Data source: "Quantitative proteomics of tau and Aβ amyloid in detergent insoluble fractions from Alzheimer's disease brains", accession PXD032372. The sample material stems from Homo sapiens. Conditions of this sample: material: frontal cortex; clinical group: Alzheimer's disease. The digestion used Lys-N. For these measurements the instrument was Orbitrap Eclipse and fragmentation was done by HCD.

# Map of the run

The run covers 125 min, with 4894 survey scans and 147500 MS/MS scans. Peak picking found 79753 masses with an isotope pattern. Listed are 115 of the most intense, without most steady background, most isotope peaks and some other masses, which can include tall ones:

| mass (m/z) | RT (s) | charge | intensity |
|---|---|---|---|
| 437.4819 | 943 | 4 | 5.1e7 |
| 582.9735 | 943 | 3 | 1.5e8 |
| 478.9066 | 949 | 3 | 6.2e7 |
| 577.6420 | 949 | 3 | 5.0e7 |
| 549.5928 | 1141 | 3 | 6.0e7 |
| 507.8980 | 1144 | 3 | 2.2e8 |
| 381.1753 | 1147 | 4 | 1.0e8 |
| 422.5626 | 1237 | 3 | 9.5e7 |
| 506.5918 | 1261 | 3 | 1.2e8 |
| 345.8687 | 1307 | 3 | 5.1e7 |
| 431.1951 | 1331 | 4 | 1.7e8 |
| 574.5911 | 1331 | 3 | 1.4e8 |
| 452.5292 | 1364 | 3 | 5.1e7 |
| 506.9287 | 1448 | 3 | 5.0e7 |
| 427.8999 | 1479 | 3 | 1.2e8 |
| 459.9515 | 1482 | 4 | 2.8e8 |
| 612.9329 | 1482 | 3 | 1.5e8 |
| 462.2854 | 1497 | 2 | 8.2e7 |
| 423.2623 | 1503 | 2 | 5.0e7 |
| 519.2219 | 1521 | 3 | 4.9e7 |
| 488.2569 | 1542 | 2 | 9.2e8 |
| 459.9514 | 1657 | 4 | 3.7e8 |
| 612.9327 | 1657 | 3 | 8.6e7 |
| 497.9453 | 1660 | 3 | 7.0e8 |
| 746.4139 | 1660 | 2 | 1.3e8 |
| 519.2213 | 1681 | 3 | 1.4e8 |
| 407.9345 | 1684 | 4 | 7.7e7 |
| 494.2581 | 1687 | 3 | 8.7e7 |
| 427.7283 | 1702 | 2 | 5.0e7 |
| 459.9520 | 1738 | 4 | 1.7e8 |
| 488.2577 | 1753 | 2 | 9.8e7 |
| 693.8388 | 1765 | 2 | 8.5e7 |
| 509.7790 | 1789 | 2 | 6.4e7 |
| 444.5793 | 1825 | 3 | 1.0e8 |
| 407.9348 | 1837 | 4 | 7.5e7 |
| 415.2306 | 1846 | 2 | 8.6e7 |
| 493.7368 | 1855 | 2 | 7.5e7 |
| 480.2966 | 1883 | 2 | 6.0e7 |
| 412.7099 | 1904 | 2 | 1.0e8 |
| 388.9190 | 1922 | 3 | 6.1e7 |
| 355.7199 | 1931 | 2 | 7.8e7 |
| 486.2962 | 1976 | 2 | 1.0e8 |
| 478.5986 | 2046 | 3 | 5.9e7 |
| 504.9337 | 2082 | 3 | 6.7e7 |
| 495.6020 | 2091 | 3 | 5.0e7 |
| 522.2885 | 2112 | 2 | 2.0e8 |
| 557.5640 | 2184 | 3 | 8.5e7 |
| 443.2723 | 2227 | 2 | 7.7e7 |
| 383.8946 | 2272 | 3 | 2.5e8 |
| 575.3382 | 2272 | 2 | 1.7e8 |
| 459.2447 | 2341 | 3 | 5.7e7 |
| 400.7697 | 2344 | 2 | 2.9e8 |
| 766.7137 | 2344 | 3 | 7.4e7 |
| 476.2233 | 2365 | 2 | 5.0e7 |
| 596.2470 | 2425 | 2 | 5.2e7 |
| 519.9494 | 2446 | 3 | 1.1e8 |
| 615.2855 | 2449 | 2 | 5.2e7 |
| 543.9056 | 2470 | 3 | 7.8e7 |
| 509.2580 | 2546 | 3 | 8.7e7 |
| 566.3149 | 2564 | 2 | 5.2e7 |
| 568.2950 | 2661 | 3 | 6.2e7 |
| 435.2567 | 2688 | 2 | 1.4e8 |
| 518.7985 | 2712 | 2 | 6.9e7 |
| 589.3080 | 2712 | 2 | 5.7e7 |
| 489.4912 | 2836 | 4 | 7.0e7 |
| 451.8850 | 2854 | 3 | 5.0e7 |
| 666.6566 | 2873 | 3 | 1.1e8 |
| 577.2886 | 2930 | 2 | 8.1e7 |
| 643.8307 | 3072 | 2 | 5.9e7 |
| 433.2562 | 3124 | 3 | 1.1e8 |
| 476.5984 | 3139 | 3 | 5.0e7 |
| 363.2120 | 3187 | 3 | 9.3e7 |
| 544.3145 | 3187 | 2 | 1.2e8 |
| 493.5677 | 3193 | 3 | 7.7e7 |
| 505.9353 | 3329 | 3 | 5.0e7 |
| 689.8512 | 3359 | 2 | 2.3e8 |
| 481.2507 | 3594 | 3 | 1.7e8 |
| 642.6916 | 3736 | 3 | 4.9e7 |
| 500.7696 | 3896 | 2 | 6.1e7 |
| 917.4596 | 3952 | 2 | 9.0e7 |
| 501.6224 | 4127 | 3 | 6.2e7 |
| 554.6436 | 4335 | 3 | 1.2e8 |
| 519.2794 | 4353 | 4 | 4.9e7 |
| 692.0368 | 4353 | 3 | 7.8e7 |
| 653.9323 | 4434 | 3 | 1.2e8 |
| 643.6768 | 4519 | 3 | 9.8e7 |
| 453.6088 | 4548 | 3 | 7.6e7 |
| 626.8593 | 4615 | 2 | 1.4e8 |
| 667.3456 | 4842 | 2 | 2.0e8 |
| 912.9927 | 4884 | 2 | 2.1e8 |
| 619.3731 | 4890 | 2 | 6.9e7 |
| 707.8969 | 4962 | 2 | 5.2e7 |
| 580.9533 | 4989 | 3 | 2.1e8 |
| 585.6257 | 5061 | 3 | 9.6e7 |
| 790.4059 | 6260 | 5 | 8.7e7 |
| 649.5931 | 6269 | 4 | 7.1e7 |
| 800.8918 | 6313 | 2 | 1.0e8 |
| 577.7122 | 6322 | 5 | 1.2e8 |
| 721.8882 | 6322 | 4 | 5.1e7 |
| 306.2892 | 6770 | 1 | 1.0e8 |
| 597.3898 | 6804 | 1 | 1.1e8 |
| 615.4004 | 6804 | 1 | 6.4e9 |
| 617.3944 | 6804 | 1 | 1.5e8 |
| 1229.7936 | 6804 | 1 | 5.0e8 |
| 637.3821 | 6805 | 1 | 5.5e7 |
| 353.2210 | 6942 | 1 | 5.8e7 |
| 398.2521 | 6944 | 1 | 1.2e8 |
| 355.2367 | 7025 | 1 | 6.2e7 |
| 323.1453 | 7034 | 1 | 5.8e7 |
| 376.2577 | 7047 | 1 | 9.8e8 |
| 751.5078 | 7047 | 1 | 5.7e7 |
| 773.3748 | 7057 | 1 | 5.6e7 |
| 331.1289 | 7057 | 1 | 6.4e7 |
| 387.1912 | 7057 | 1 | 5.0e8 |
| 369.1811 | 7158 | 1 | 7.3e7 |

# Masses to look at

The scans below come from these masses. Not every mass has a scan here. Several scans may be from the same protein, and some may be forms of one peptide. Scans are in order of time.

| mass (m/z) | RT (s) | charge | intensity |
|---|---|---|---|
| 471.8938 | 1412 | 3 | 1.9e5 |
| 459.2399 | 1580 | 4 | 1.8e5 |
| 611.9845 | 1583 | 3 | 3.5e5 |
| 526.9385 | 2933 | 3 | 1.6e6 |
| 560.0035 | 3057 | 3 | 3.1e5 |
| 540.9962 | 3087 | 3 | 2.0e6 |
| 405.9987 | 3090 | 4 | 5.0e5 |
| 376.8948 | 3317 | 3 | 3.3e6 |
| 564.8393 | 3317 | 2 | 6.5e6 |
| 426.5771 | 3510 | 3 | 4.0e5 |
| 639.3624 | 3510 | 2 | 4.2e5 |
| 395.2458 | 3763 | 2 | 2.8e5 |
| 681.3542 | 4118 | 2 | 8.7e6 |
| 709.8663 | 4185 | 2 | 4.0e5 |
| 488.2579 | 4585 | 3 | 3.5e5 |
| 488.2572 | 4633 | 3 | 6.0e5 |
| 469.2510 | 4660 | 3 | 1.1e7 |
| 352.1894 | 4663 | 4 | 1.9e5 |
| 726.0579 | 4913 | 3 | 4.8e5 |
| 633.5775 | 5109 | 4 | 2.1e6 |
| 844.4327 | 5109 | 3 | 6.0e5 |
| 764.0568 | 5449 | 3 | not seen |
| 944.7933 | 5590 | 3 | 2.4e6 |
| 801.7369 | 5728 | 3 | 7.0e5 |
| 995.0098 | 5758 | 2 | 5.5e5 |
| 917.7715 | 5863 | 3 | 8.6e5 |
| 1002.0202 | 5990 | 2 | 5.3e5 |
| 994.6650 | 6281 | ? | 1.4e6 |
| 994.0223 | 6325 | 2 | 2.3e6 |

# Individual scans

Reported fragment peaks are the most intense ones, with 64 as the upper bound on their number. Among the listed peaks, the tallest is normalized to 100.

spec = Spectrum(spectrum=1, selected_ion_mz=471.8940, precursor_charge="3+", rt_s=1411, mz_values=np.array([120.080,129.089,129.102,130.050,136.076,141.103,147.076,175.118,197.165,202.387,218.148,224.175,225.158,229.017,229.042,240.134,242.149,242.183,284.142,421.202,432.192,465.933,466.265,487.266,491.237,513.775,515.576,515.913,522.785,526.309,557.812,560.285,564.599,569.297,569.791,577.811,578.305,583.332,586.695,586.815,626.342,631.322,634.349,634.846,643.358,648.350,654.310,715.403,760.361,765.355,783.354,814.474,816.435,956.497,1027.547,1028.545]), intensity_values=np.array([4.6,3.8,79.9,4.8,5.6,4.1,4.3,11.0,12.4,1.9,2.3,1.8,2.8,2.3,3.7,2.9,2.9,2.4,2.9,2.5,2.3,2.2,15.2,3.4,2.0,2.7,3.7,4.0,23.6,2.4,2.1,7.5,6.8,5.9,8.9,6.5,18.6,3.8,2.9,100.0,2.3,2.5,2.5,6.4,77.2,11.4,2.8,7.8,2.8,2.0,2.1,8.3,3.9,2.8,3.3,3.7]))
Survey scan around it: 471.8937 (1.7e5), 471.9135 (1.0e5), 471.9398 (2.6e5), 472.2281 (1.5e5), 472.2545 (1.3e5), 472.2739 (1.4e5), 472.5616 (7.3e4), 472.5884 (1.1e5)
Peptide: KC[Carbamidomethyl]LSAAEEKYSQ - likely, 80% / KLC[Carbamidomethyl]SAAEEKYSQ - unlikely, 5%
The order of two neighbouring residues is in doubt.
Source protein: Isoform 2 of Tropomyosin alpha-3 chain (TPM3, P06753-2) (or a close relative), if the peptide is right
Explained peaks for the first candidate:
y1-NH3: 130.050
immonium Y: 136.076
y1: 147.076
b5: 560.285
b6: 631.322
y5: 654.310
b7: 760.361
y6: 783.354

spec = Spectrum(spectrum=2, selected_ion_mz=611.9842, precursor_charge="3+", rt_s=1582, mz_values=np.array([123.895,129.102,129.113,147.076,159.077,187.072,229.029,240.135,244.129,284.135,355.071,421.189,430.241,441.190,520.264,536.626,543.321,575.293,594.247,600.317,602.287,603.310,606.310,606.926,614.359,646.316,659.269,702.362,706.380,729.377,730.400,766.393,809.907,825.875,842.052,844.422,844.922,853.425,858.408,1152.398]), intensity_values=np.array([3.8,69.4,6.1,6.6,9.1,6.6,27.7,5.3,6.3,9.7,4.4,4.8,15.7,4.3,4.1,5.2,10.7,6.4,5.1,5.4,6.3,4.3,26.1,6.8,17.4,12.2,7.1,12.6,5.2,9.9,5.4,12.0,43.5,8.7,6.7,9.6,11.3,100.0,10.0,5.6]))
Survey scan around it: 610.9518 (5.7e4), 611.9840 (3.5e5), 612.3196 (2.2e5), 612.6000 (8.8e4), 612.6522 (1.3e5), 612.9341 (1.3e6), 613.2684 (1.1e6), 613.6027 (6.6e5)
Peptide: KSSQGSRSSSLDALGPTR - probable, 90%
Source protein: Uncharacterized protein C1orf198 (C1orf198, Q9H425)
Explained peaks:
immonium R: 129.113
internal DA-CO: 159.077
internal DA: 187.072
y4: 430.241
y5: 543.321
b12-NH3++: 602.287
precursor-NH3+++: 606.310
y6: 614.359
b13++: 646.316
y14++: 702.362
y7: 729.377
y15++: 766.393
y16++: 809.907
y17-H2O++: 844.422
y17-NH3++: 844.922
y17++: 853.425

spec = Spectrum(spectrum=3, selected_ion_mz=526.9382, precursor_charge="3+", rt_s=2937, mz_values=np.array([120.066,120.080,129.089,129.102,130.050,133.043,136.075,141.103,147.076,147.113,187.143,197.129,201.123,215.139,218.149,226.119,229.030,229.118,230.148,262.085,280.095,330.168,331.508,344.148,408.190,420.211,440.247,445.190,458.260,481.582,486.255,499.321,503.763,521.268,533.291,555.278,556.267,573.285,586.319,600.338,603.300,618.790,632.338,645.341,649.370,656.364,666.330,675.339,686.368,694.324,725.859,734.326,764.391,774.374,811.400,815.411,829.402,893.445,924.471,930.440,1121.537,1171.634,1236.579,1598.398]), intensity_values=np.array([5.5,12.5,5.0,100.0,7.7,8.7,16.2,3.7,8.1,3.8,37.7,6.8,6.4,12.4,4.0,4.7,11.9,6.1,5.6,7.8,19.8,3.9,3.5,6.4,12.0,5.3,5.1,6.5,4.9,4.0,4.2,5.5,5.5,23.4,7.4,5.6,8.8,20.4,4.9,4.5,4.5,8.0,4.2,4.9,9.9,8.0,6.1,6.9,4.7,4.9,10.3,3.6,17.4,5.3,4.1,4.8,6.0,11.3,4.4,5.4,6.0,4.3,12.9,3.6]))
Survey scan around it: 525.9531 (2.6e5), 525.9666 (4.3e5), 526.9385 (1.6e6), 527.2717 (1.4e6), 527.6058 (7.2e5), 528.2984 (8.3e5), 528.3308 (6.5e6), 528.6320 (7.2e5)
Peptide: KTIDDLEDKLKC[Carbamidomethyl]T - confident, 99%
Source protein: Isoform 2 of Tropomyosin alpha-3 chain (TPM3, P06753-2)
Explained peaks:
y1: 120.066
immonium C(cam): 133.043
internal TI-CO: 187.143
internal TI-H2O: 197.129
internal ID-CO: 201.123
internal TI: 215.139
internal ID: 229.118
b2: 230.148
y2-H2O: 262.085
y2: 280.095
internal TID: 330.168
y3: 408.190
b4-H2O: 440.247
internal TIDD: 445.190
b4: 458.260
internal LEDK: 486.255
y8++: 503.763
y4: 521.268
b5-H2O: 555.278
b5-NH3: 556.267
b5: 573.285
b10++: 586.319
y10++: 618.790
y5-NH3: 632.338
y5: 649.370
y11-H2O++: 666.330
y11++: 675.339
b6: 686.368
y12++: 725.859
y6: 764.391
b7: 815.411
y7: 893.445
b8: 930.440
y9: 1121.537
b10: 1171.634
y10: 1236.579

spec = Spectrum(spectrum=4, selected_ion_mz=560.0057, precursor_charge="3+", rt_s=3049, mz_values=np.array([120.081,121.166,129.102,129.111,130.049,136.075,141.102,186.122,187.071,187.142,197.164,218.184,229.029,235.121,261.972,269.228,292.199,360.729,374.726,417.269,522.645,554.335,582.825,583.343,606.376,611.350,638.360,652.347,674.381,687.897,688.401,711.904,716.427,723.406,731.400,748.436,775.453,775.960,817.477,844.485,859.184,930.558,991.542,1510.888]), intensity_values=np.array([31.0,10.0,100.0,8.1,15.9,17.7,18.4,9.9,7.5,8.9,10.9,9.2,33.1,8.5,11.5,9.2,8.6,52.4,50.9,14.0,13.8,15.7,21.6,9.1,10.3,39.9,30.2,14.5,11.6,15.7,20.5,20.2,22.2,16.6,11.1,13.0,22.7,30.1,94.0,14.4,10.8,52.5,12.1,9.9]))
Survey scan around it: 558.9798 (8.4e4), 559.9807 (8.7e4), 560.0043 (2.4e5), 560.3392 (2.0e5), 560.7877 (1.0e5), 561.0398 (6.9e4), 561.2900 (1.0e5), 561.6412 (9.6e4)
Peptide: KKSIPH[Carbamidomethyl]ITSDRLLI - likely, 70%
Source protein: Dihydropyrimidinase-related protein 1 (CRMP1, Q14194), if the peptide is right
Explained peaks:
b2++: 129.102
immonium R: 129.111
b6++: 374.726
b10++: 582.825
y10++: 611.350
y6: 716.427
b6: 748.436
y13++: 775.453
y13++ isotope: 775.960
y7: 817.477
y8: 930.558

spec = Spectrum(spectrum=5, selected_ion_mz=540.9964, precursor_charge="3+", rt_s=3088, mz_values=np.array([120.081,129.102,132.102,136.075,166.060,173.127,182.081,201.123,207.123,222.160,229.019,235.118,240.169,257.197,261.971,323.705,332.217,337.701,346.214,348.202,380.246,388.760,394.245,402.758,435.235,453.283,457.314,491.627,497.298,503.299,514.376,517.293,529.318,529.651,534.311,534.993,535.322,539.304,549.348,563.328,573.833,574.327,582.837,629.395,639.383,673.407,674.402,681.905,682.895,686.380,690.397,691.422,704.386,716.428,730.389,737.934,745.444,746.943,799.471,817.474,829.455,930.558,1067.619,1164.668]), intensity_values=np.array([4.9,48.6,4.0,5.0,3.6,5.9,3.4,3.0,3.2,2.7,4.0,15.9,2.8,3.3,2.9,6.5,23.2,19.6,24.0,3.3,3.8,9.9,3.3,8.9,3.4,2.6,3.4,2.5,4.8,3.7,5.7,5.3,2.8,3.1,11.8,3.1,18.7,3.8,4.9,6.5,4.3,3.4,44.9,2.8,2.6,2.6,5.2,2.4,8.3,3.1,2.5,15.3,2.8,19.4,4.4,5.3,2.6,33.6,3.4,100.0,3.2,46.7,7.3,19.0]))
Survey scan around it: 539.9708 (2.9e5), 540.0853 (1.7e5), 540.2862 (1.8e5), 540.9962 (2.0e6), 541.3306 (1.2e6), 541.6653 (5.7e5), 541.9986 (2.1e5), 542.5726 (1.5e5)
Peptide: KKSIPHITSDRLLI - confident, 99%
Source protein: Dihydropyrimidinase-related protein 1 (CRMP1, Q14194)
Explained peaks:
b2++: 129.102
y1: 132.102
internal SI-CO: 173.127
internal SI: 201.123
internal PH-CO: 207.123
internal PH: 235.118
b2-NH3: 240.169
b2: 257.197
b6-NH3++: 337.701
b6++: 346.214
internal IPH: 348.202
b7-NH3++: 394.245
b7++: 402.758
internal SIPH: 435.235
b8++: 453.283
b4: 457.314
y9++: 534.311
precursor-H2O+++: 534.993
precursor-NH3+++: 535.322
y10-H2O++: 573.833
y10-NH3++: 574.327
y10++: 582.837
y5: 629.395
y11++: 639.383
b6-H2O: 673.407
b6-NH3: 674.402
y12++: 682.895
b6: 691.422
y6: 716.428
y13-H2O++: 737.934
b13++: 745.444
y13++: 746.943
y7-H2O: 799.471
y7: 817.474
y8: 930.558
y9: 1067.619
y10: 1164.668

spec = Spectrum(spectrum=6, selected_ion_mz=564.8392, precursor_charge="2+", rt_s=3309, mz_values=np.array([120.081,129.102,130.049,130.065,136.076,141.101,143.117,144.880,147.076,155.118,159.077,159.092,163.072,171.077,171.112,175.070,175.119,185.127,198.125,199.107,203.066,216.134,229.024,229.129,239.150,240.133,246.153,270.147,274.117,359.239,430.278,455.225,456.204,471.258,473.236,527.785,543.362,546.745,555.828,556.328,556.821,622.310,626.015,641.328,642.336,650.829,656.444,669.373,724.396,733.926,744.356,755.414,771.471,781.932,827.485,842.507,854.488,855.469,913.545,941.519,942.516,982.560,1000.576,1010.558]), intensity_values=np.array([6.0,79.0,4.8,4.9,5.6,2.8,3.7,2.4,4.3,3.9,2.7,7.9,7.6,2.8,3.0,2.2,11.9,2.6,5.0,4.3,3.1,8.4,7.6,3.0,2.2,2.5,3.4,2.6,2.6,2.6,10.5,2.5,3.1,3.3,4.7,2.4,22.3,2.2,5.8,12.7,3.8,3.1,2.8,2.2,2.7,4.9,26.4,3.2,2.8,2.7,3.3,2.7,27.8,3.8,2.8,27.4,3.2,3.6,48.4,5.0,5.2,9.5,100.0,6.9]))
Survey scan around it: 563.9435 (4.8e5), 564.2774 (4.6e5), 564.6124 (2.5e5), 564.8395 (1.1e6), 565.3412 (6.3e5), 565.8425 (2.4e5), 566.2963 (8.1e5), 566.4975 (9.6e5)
Peptide: KSAADIIALAR - confident, 99%
Source protein: Dihydropyrimidinase-related protein 1 (CRMP1, Q14194)
Explained peaks:
internal SA: 159.077
y1: 175.119
internal IA: 185.127
b2-H2O: 198.125
b2-NH3: 199.107
b2: 216.134
y2-NH3: 229.129
y2: 246.153
b3-NH3: 270.147
y3: 359.239
y4: 430.278
b5-H2O: 455.225
b5-NH3: 456.204
b5: 473.236
y5: 543.362
precursor-NH3++: 556.328
y6: 656.444
y7: 771.471
y8: 842.507
y9: 913.545
y10-H2O: 982.560
y10: 1000.576

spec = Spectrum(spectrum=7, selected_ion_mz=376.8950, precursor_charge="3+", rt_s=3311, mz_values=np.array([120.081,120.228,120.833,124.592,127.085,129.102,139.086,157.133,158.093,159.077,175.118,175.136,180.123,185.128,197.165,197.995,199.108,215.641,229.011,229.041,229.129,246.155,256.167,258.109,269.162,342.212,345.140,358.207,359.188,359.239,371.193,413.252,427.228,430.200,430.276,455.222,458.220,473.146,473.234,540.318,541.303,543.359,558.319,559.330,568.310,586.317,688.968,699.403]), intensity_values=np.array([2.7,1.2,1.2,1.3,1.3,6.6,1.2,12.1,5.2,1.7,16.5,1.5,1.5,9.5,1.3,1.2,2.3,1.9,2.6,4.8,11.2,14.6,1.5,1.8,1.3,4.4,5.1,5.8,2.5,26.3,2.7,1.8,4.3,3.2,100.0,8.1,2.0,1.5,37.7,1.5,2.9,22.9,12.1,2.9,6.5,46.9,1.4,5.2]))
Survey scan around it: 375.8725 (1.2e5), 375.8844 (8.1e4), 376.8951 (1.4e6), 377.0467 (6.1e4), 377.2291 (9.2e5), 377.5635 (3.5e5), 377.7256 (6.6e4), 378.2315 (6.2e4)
The same neutral mass as scan 6, in a different charge state and at about the same time. Recurring here: scan 6's b5, y1, y2, y3, y4 and y5.
Peptide: KSAADIIALAR - confident, 99%
Source protein: Dihydropyrimidinase-related protein 1 (CRMP1, Q14194)
Explained peaks:
internal IA-CO: 157.133
y1-NH3: 158.093
internal SA: 159.077
y1: 175.118
y3++: 180.123
internal IA: 185.128
b2-NH3: 199.108
y4++: 215.641
y2-NH3: 229.129
y2: 246.155
internal AAD: 258.109
b3-H2O: 269.162
y3-NH3: 342.212
internal SAAD: 345.140
b4: 358.207
y3: 359.239
internal AADI: 371.193
y4-NH3: 413.252
y4: 430.276
b5-H2O: 455.222
b5: 473.234
y5: 543.359
a6: 558.319
b6-H2O: 568.310
b6: 586.317
b7: 699.403

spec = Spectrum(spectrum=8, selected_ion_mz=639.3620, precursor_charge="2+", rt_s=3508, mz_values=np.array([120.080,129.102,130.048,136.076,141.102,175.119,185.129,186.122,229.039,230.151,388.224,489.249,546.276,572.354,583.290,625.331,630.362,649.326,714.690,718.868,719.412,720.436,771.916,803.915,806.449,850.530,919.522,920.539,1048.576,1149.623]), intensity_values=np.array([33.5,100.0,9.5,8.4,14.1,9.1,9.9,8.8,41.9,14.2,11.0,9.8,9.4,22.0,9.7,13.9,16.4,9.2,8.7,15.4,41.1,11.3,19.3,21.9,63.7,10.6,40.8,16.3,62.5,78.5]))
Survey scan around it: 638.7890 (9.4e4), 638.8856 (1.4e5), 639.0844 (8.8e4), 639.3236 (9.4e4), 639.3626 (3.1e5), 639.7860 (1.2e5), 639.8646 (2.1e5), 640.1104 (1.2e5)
Peptide: KTELSFALVNR - confident, 99%
Source protein: Bis(5'-adenosyl)-triphosphatase (FHIT, P49789)
Explained peaks:
immonium F: 120.080
y1: 175.119
internal AL: 185.129
b2: 230.151
y3: 388.224
y5: 572.354
precursor-H2O++: 630.362
y6: 719.412
y7: 806.449
y8: 919.522
y9: 1048.576
y10: 1149.623

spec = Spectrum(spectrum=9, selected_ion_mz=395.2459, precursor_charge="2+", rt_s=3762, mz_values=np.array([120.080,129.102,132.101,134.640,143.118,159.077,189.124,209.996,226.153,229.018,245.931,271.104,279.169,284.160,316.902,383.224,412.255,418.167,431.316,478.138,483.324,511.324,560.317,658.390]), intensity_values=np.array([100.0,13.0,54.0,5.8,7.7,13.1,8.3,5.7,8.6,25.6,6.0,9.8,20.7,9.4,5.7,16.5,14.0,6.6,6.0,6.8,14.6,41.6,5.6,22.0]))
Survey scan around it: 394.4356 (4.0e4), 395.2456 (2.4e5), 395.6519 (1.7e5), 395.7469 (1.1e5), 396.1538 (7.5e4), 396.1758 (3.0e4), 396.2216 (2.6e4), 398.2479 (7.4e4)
Peptide: KPSVVFL - probable, 85% / KPVVSFI - unlikely, 10%
The fragments do not clearly separate these candidates.
Source protein: Bis(5'-adenosyl)-triphosphatase (FHIT, P49789)
Explained peaks for the first candidate:
immonium F: 120.080
y1: 132.101
b2: 226.153
y2: 279.169
internal PSV: 284.160
b4: 412.255
a5: 483.324
b5: 511.324
b6: 658.390

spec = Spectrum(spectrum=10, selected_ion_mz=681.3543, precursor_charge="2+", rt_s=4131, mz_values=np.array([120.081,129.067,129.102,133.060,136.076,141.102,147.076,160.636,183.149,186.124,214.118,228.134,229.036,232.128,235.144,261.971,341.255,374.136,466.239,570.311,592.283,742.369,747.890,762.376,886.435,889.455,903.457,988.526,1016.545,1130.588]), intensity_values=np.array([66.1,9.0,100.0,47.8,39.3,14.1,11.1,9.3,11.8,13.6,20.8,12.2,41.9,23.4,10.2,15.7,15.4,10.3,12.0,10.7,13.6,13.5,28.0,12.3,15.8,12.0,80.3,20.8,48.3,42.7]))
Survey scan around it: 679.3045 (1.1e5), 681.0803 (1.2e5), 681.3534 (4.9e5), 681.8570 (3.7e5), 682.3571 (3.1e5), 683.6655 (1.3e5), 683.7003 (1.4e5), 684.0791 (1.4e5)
Peptide: KIVFEDGNINVN - probable, 90%
Source protein: Dihydropyrimidinase-related protein 1 (CRMP1, Q14194)
Explained peaks:
immonium F: 120.081
y1: 133.060
y2-H2O: 214.118
internal NI: 228.134
y2: 232.128
b3: 341.255
b8-NH3: 886.435
b8: 903.457
b9: 1016.545
b10: 1130.588

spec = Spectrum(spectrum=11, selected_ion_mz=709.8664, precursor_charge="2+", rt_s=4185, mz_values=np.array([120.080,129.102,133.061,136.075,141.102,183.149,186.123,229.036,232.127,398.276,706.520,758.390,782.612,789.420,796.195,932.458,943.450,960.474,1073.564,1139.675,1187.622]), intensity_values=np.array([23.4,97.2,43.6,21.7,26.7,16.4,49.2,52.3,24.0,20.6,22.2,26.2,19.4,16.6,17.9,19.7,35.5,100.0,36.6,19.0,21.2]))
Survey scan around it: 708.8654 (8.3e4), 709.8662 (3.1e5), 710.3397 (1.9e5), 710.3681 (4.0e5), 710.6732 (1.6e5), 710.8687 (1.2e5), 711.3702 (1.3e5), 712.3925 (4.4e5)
Relative to scan 10, the neutral mass is about 57.02 Da heavier. Recurring here: scan 10's y1 and y2. Moved by the same mass: that scan's b3 to 398.276 (b4 here), b8 to 960.474 (b9 here), b9 to 1073.564 (b10 here), b10 to 1187.622 (b11 here).
Peptide: GKIVFEDGNINVN - probable, 85%
Explained peaks:
immonium F: 120.080
y1: 133.061
b2: 186.123
y2: 232.127
b4: 398.276
b7: 789.420
b9-NH3: 943.450
b9: 960.474
b10: 1073.564
b11: 1187.622

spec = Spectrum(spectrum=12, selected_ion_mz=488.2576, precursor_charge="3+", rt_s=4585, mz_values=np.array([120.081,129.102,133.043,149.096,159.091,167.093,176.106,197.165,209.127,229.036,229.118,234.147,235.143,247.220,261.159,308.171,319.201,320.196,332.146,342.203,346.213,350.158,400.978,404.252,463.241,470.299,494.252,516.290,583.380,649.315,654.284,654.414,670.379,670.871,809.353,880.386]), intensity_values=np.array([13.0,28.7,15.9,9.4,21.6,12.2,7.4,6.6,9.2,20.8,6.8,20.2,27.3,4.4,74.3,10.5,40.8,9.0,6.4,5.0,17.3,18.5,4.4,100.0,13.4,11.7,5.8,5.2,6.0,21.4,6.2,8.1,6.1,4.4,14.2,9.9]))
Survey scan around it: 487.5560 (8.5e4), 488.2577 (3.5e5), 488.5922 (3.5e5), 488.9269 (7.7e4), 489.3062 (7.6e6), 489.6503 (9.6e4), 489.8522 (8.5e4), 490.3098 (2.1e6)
Peptide: KLLDIAC[Carbamidomethyl]WIHH[Carbamidomethyl] - possible, 40% / KLLDIAC[Carbamidomethyl]WIH[Carbamidomethyl]H - unlikely, 35%
Same sequence; the site is what is uncertain.
Source protein: Cathepsin D (CTSD, P07339), if the peptide is right
Explained peaks for the first candidate:
immonium C(cam): 133.043
immonium W: 159.091
b6-NH3++: 319.201
y2-H2O: 332.146
internal LLD: 342.203
y2: 350.158
y3: 463.241
b4: 470.299
b5: 583.380
y4: 649.315
b6: 654.414
y5: 809.353
y6: 880.386

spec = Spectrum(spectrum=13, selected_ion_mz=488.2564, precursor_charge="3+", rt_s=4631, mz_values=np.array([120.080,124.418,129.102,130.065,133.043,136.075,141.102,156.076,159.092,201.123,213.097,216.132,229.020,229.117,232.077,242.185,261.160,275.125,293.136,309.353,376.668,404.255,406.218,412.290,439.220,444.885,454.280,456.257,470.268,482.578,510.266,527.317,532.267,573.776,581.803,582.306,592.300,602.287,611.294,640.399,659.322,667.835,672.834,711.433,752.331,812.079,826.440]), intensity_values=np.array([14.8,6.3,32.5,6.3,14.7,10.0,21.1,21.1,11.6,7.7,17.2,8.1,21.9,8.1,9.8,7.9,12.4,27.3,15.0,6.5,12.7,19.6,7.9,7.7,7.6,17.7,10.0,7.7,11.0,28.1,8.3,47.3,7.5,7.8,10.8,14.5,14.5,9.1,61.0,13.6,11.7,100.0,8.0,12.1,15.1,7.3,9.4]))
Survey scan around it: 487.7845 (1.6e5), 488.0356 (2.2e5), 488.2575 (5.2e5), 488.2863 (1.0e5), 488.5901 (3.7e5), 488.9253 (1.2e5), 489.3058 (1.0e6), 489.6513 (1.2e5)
Peptide: KLLD[Carbamidomethyl]IAC[Carbamidomethyl]WIHH - likely, 65%
Source protein: Cathepsin D (CTSD, P07339), if the peptide is right
Explained peaks:
immonium C(cam): 133.043
y1: 156.076
immonium W: 159.092
b2: 242.185
y2-H2O: 275.125
y2: 293.136
y5++: 376.668
y3: 406.218
precursor-NH3+++: 482.578
b4: 527.317
y4: 592.300
y9-H2O++: 602.287
y9++: 611.294
b5: 640.399
y10++: 667.835
b6: 711.433
y5: 752.331

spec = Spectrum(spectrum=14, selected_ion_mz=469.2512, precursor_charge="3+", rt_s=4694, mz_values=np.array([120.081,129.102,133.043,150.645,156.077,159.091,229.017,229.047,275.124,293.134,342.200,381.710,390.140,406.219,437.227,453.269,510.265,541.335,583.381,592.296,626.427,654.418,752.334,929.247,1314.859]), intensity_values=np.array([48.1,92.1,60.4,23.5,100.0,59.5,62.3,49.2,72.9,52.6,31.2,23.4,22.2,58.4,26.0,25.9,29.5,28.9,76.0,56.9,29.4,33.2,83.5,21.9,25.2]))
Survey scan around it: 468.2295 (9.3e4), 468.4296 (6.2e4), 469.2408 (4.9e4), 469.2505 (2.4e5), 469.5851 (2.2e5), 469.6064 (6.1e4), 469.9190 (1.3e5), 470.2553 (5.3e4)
Peptide: KLLDIAC[Carbamidomethyl]WIHH - confident, 99%
Source protein: Cathepsin D (CTSD, P07339)
Explained peaks:
immonium C(cam): 133.043
y1: 156.077
immonium W: 159.091
y2-H2O: 275.124
y2: 293.134
internal LLD: 342.200
y3: 406.219
internal WIH: 437.227
b4-NH3: 453.269
b5: 583.381
y4: 592.296
a6: 626.427
b6: 654.418
y5: 752.334

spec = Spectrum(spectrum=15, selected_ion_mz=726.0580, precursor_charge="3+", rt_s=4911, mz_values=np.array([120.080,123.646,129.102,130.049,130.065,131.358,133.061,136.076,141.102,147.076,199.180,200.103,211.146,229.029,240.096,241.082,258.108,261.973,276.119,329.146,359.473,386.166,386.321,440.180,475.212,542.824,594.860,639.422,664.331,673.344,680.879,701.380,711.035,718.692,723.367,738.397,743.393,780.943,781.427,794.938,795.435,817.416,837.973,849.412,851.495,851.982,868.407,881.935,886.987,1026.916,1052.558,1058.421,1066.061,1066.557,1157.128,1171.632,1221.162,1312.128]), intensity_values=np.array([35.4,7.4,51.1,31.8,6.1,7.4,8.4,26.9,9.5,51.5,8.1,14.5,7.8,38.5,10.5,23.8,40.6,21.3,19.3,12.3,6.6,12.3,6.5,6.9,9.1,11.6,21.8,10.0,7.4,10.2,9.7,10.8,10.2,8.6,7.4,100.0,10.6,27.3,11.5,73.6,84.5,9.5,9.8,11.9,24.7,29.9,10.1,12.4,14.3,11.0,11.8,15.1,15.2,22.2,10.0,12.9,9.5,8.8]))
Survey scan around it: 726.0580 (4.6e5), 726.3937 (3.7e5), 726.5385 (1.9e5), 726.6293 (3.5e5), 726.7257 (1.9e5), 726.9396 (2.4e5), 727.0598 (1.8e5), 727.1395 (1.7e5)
Peptide: KGLGAVILVHAEN[Deamidated]GDLIAQEQ - probable, 85%
Source protein: Dihydropyrimidinase-related protein 1 (CRMP1, Q14194)
Explained peaks:
y1-NH3: 130.049
b3-H2O++: 141.102
y1: 147.076
y2-H2O: 258.108
y2: 276.119
internal AQE: 329.146
y3-H2O: 386.166
y4: 475.212
b12++: 594.860
b7: 639.422
b14++: 680.879
y6: 701.380
b15++: 738.397
b16++: 794.938
b16++ isotope: 795.435
y15-NH3++: 817.416
b17++: 851.495
b18++: 886.987

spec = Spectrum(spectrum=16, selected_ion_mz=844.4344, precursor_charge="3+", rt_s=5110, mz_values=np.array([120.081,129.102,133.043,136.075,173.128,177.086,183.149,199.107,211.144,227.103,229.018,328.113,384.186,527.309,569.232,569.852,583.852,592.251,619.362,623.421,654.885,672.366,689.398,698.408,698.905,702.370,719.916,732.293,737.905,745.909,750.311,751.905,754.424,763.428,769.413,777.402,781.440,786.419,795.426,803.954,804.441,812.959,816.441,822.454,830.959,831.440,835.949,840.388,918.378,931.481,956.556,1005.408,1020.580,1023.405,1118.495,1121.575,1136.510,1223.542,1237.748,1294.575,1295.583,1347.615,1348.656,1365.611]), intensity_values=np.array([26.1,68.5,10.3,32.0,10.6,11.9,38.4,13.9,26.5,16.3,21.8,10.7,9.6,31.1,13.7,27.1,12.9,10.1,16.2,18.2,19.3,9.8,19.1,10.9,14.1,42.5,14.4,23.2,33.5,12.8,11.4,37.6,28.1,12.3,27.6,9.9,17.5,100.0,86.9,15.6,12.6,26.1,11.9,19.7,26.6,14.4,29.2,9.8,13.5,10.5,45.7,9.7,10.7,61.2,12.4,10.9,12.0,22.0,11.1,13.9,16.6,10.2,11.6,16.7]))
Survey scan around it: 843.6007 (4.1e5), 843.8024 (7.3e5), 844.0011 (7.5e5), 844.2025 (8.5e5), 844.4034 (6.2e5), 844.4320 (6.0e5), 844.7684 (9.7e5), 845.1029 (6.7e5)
Peptide: KKGPLVFGEPIAASLGTDGTHYWS - probable, 90%
Source protein: Dihydropyrimidinase-related protein 1 (CRMP1, Q14194)
Explained peaks:
immonium F: 120.081
b2++: 129.102
immonium Y: 136.075
b10++: 527.309
b11++: 583.852
y4: 592.251
b12++: 619.362
b6: 623.421
b13++: 654.885
b14-H2O++: 689.398
b14++: 698.408
b14++ isotope: 698.905
y6: 750.311
b9: 956.556
y9-H2O: 1005.408
y9: 1023.405
y10-H2O: 1118.495
y10: 1136.510
y11: 1223.542
b12: 1237.748
y12: 1294.575
y12 isotope: 1295.583
y13-H2O: 1347.615
y13: 1365.611

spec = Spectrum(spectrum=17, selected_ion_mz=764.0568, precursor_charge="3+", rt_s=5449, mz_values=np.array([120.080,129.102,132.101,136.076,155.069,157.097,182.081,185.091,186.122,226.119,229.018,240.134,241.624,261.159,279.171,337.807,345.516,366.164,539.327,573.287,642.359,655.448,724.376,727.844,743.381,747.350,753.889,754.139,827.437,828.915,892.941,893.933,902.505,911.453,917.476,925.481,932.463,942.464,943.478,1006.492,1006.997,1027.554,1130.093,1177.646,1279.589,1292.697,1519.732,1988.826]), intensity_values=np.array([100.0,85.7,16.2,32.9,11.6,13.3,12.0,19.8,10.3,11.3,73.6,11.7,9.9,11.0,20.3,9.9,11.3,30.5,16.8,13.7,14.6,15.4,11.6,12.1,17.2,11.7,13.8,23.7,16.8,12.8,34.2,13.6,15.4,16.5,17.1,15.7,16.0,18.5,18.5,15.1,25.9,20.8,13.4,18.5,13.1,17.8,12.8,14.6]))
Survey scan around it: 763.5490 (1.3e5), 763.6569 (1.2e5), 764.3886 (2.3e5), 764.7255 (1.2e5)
Peptide: KKDPDMVKDIINEEEVQFL - probable, 90%
Source protein: Alanine--tRNA ligase, cytoplasmic (AARS1, P49588)
Explained peaks:
immonium F: 120.080
b2++: 129.102
y1: 132.101
y2-H2O: 261.159
y2: 279.171
b11++: 642.359
y6-NH3: 747.350
b15++: 892.941
y15++: 911.453
b8-NH3: 925.481
b16++: 942.464
b17++: 1006.492
b17++ isotope: 1006.997

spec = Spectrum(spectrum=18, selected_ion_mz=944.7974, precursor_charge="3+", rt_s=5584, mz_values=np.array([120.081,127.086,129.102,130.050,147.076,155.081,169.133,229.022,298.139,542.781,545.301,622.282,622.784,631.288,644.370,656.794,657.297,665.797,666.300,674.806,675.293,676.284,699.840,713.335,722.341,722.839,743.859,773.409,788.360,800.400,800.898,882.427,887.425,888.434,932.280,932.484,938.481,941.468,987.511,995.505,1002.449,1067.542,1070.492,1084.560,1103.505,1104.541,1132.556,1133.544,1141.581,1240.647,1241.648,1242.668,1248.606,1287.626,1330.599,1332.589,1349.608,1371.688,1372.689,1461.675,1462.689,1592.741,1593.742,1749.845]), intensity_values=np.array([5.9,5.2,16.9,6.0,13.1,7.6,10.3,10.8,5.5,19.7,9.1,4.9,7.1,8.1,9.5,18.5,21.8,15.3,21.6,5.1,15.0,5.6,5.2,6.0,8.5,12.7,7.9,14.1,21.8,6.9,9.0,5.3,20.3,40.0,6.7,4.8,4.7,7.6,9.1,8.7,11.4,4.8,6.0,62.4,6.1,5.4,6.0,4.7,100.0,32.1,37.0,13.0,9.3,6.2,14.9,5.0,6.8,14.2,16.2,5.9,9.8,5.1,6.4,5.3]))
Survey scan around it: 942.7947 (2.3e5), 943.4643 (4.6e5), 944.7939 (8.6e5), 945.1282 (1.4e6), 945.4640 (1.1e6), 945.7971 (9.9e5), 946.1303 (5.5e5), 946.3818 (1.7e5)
Peptide: KEGC[Carbamidomethyl]EAIVDTGTSLMVGPVDEVRELQ - confident, 99%
Source protein: Cathepsin D (CTSD, P07339)
Explained peaks:
internal GP-CO: 127.086
y1-NH3: 130.050
y1: 147.076
internal GP: 155.081
b3-NH3: 298.139
y9++: 542.781
y4: 545.301
b12-H2O++: 622.282
b12-NH3++: 622.784
b12++: 631.288
y5: 644.370
b13-H2O++: 665.797
b13-NH3++: 666.300
b13++: 674.806
b14-H2O++: 722.341
b14-NH3++: 722.839
y6: 773.409
b7: 788.360
b8: 887.425
y7: 888.434
y8: 987.511
b9: 1002.449
y9-NH3: 1067.542
y9: 1084.560
b10: 1103.505
y10: 1141.581
y11: 1240.647
y11 isotope: 1241.648
b13-H2O: 1330.599
y12: 1371.688
y12 isotope: 1372.689
b14: 1461.675
b14 isotope: 1462.689
b15: 1592.741
b15 isotope: 1593.742

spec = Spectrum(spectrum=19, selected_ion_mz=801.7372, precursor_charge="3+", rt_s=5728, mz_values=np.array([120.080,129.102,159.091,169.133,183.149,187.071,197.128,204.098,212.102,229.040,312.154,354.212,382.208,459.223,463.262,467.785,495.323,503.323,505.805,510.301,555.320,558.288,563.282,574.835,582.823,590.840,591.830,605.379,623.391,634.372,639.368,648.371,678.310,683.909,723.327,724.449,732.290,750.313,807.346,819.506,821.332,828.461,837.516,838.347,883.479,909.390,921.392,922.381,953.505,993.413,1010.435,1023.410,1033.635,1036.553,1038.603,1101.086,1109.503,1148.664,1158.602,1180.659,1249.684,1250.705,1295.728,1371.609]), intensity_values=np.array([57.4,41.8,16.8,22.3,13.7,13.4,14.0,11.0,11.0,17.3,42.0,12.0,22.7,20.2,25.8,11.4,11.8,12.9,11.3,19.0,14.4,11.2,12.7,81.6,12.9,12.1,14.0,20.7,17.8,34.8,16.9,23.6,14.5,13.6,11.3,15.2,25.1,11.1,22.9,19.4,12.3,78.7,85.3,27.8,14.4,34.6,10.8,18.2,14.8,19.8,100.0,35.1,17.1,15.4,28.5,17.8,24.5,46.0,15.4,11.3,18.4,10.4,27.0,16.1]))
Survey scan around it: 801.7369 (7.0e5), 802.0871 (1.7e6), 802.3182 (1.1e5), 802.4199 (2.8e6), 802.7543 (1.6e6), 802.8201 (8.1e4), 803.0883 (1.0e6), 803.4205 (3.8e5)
Against scan 16, the neutral mass is about 128.09 Da lighter. The peaks in common include that scan's y6 and y9. Moved by the same mass, divided by the ion's charge: scan 16's b6 to 495.323 (b5 here), b9 to 828.461 (b8 here), b10++ to 463.262 (b9++ here), b12++ to 555.320 (b11++ here), b13++ to 590.840 (b12++ here).
Peptide: KGPLVFGEPIAASLGTDGTHYWS - probable, 90%
Source protein: Dihydropyrimidinase-related protein 1 (CRMP1, Q14194)
Explained peaks:
immonium F: 120.080
immonium W: 159.091
b9++: 463.262
b5: 495.323
b11++: 555.320
b12++: 590.840
y6: 750.313
b8: 828.461
y9: 1023.410
b10: 1038.603
b12: 1180.659
b13-H2O: 1249.684

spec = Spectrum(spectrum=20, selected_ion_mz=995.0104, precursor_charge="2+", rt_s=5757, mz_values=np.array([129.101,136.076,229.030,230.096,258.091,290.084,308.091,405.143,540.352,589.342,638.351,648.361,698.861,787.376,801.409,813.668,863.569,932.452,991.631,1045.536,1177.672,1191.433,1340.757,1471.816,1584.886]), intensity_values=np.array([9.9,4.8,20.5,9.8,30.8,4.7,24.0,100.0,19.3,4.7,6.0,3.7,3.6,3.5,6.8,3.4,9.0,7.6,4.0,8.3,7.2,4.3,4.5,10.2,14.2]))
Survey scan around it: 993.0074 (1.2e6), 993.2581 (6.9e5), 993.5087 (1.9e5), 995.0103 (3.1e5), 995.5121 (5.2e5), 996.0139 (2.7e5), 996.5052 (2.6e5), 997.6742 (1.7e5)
Peptide: KAIGAVPLIQGEYMIPC[Carbamidomethyl]E - probable, 90%
Source protein: Cathepsin D (CTSD, P07339)
Explained peaks:
immonium Y: 136.076
internal PC[Carbamidomethyl]-CO: 230.096
internal PC[Carbamidomethyl]: 258.091
y2-H2O: 290.084
y2: 308.091
y3: 405.143
b6: 540.352
b12++: 589.342
internal PLIQGE: 638.351
b9: 863.569
b10: 991.631
b13: 1340.757
b14: 1471.816
b15: 1584.886

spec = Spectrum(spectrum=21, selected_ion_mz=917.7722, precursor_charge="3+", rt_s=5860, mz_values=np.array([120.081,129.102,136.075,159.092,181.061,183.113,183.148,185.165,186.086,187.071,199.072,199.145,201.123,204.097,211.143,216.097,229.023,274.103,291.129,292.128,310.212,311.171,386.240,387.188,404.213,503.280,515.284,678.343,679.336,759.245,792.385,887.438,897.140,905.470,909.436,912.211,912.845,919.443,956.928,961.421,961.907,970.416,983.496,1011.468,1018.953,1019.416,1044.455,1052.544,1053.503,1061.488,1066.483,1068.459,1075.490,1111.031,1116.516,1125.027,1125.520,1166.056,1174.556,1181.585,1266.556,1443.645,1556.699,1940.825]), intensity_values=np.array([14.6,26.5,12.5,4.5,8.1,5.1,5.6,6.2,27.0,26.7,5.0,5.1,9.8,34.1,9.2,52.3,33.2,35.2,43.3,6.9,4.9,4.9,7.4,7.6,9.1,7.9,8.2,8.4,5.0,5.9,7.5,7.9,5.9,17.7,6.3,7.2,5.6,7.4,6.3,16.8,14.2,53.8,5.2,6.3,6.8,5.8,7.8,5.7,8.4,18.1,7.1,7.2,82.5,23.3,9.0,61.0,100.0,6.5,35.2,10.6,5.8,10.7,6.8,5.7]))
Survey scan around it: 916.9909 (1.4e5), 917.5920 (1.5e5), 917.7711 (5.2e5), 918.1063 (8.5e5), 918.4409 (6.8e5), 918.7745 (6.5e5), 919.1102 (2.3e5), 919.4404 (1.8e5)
Peptide: KSAVEYNIFEGMEC[Carbamidomethyl]HGSPLVVISQG - confident, 99%
Source protein: Dihydropyrimidinase-related protein 1 (CRMP1, Q14194)
Explained peaks:
immonium F: 120.081
immonium Y: 136.075
internal IS-H2O: 183.113
internal PL-CO: 183.148
y2-H2O: 186.086
y2-NH3: 187.071
internal VV: 199.145
internal IS: 201.123
y2: 204.097
internal PL: 211.143
internal SQ: 216.097
y3-NH3: 274.103
y3: 291.129
internal PLV: 310.212
b4: 386.240
y4-NH3: 387.188
y4: 404.213
y5: 503.280
b5: 515.284
b6: 678.343
b7: 792.385
b8: 905.470
b17-H2O++: 961.421
b17-NH3++: 961.907
b17++: 970.416
b18++: 1018.953
b9: 1052.544
b19-H2O++: 1066.483
b19++: 1075.490
b20-NH3++: 1116.516
b20++: 1125.027
b20++ isotope: 1125.520
b21-NH3++: 1166.056
b21++: 1174.556
b10: 1181.585

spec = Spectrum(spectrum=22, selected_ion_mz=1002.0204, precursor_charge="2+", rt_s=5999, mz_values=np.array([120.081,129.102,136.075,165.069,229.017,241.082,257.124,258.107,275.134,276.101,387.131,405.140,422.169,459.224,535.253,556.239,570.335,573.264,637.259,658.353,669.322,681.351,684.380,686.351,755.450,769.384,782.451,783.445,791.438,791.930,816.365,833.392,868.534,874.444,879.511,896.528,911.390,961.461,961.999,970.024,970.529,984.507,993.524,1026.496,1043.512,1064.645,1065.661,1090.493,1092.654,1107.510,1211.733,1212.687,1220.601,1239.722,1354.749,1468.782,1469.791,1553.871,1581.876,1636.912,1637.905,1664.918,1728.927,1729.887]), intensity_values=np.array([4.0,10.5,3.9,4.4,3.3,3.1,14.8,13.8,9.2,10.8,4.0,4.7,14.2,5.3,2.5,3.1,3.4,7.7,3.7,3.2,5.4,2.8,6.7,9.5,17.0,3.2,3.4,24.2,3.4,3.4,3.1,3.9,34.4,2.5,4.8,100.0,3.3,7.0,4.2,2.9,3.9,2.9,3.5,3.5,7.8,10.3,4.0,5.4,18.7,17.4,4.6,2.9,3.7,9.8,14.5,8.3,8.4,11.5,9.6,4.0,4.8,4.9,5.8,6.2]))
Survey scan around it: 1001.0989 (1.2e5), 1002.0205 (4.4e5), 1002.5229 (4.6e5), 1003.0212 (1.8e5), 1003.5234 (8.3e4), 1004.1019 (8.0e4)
Peptide: RISVNNVLPVFDNLM[Oxidation]QQ - confident, 99%
Source protein: Cathepsin D (CTSD, P07339)
Explained peaks:
immonium F: 120.081
y2-H2O: 257.124
y2-NH3: 258.107
y2: 275.134
internal M[Oxidation]Q: 276.101
y3-NH3: 405.140
y3: 422.169
internal PVFD: 459.224
y4: 535.253
b5: 570.335
internal PVFDN: 573.264
b6: 684.380
internal PVFDNL: 686.351
a7: 755.450
b7: 783.445
b14++: 791.438
a8: 868.534
b8-NH3: 879.511
b8: 896.528
y7: 911.390
precursor-CH4SO++: 970.024
precursor-CH4SO++ isotope: 970.529
precursor-NH3++: 993.524
y9-CH4SO: 1043.512
y9-NH3: 1090.493
b10: 1092.654
y9: 1107.510
y10: 1220.601
b11: 1239.722
b12: 1354.749
b13: 1468.782
b13 isotope: 1469.791
a14: 1553.871
b14: 1581.876
b15-CH4SO: 1664.918
b15: 1728.927

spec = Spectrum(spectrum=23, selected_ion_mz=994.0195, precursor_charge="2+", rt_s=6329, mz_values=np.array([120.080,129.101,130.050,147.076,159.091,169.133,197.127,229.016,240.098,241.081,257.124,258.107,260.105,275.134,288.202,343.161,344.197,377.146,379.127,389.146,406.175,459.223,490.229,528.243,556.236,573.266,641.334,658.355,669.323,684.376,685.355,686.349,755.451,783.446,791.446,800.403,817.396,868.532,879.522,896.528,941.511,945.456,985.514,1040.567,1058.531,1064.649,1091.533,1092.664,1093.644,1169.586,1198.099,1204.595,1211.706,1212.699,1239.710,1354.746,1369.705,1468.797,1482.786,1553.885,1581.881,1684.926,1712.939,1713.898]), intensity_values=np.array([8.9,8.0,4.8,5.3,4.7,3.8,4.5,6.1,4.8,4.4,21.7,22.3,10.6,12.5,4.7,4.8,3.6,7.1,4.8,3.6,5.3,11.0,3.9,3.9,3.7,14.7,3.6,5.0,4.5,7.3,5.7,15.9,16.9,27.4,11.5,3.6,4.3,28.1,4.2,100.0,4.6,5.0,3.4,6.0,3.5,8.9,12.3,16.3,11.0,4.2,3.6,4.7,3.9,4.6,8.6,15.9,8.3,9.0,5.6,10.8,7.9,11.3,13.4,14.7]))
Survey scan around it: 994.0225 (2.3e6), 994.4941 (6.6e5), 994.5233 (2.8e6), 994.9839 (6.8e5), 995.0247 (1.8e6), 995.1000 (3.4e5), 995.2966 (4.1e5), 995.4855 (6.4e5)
Relative to scan 22, this peptide measures about 16.00 Da lighter. The peaks in common include scan 22's b8, b10, b11, b12, b13, b14, b14++ and y2. Shifted by that mass: that scan's b15 to 1712.939, y3 to 406.175, y9 to 1091.533, y10 to 1204.595.
Peptide: RISVNNVLPVFDNLMQQ - confident, 99%
Source protein: Cathepsin D (CTSD, P07339)
Explained peaks:
immonium F: 120.080
y1-NH3: 130.050
y1: 147.076
internal PV-CO: 169.133
internal PV: 197.127
y2-H2O: 257.124
y2-NH3: 258.107
internal MQ: 260.105
y2: 275.134
internal DNL: 343.161
internal PVF: 344.197
internal FDN: 377.146
y3-NH3: 389.146
y3: 406.175
internal PVFD: 459.223
internal FDNL: 490.229
internal PVFDN: 573.266
b6: 684.376
internal PVFDNL: 686.349
a7: 755.451
b7: 783.446
b14++: 791.446
a8: 868.532
b8-NH3: 879.522
b8: 896.528
precursor-NH3++: 985.514
y9: 1091.533
b10: 1092.664
y10: 1204.595
b11: 1239.710
b12: 1354.746
b13: 1468.797
a14: 1553.885
b14: 1581.881
a15: 1684.926
b15: 1712.939

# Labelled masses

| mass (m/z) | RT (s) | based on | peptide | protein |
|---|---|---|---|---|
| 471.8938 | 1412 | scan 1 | KC[Carbamidomethyl]LSAAEEKYSQ (uncertain) | TPM3 (or a close relative), if the peptide is right |
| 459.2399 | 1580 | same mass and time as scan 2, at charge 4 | KSSQGSRSSSLDALGPTR | C1orf198 |
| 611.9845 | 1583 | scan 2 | KSSQGSRSSSLDALGPTR | C1orf198 |
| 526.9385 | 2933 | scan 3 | KTIDDLEDKLKC[Carbamidomethyl]T | TPM3 |
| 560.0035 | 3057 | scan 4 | KKSIPH[Carbamidomethyl]ITSDRLLI (uncertain) | CRMP1, if the peptide is right |
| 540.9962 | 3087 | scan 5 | KKSIPHITSDRLLI | CRMP1 |
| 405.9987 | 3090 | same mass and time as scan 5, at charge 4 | KKSIPHITSDRLLI | CRMP1 |
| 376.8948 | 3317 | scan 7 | KSAADIIALAR | CRMP1 |
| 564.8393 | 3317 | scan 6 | KSAADIIALAR | CRMP1 |
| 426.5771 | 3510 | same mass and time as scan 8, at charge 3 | KTELSFALVNR | FHIT |
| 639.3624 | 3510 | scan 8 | KTELSFALVNR | FHIT |
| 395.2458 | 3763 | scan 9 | KPSVVFL | FHIT |
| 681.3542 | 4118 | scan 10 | KIVFEDGNINVN | CRMP1 |
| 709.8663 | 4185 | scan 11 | GKIVFEDGNINVN | - |
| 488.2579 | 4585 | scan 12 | KLLDIAC[Carbamidomethyl]WIHH[Carbamidomethyl] (only a guess) | CTSD, if the peptide is right |
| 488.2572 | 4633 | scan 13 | KLLD[Carbamidomethyl]IAC[Carbamidomethyl]WIHH (uncertain) | CTSD, if the peptide is right |
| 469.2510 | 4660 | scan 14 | KLLDIAC[Carbamidomethyl]WIHH | CTSD |
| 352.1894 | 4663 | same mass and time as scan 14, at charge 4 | KLLDIAC[Carbamidomethyl]WIHH | CTSD |
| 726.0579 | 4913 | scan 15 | KGLGAVILVHAEN[Deamidated]GDLIAQEQ | CRMP1 |
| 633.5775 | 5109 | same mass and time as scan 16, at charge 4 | KKGPLVFGEPIAASLGTDGTHYWS | CRMP1 |
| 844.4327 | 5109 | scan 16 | KKGPLVFGEPIAASLGTDGTHYWS | CRMP1 |
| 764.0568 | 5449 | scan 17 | KKDPDMVKDIINEEEVQFL | AARS1 |
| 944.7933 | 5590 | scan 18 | KEGC[Carbamidomethyl]EAIVDTGTSLMVGPVDEVRELQ | CTSD |
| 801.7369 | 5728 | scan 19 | KGPLVFGEPIAASLGTDGTHYWS | CRMP1 |
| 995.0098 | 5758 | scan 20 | KAIGAVPLIQGEYMIPC[Carbamidomethyl]E | CTSD |
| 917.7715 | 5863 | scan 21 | KSAVEYNIFEGMEC[Carbamidomethyl]HGSPLVVISQG | CRMP1 |
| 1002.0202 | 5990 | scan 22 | RISVNNVLPVFDNLM[Oxidation]QQ | CTSD |
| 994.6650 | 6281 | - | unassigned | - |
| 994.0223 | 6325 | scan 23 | RISVNNVLPVFDNLMQQ | CTSD |

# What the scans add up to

- Scans 5, 6, 7, 10, 15, 16, 19 and 21: 7 peptides of Dihydropyrimidinase-related protein 1 (CRMP1, Q14194). These scans cover residues 6-19, 189-209, 258-292 and 426-462 of its 572 residues. Scan 4 may belong here too.
- Scans 8 and 9: 2 peptides of Bis(5'-adenosyl)-triphosphatase (FHIT, P49789). These scans cover residues 11-28 of its 147 residues.
- Scans 14, 18, 20, 22 and 23: 4 peptides of Cathepsin D (CTSD, P07339). These scans cover residues 111-121, 205-221 and 287-330 of its 412 residues. Scans 12 and 13 may belong here too.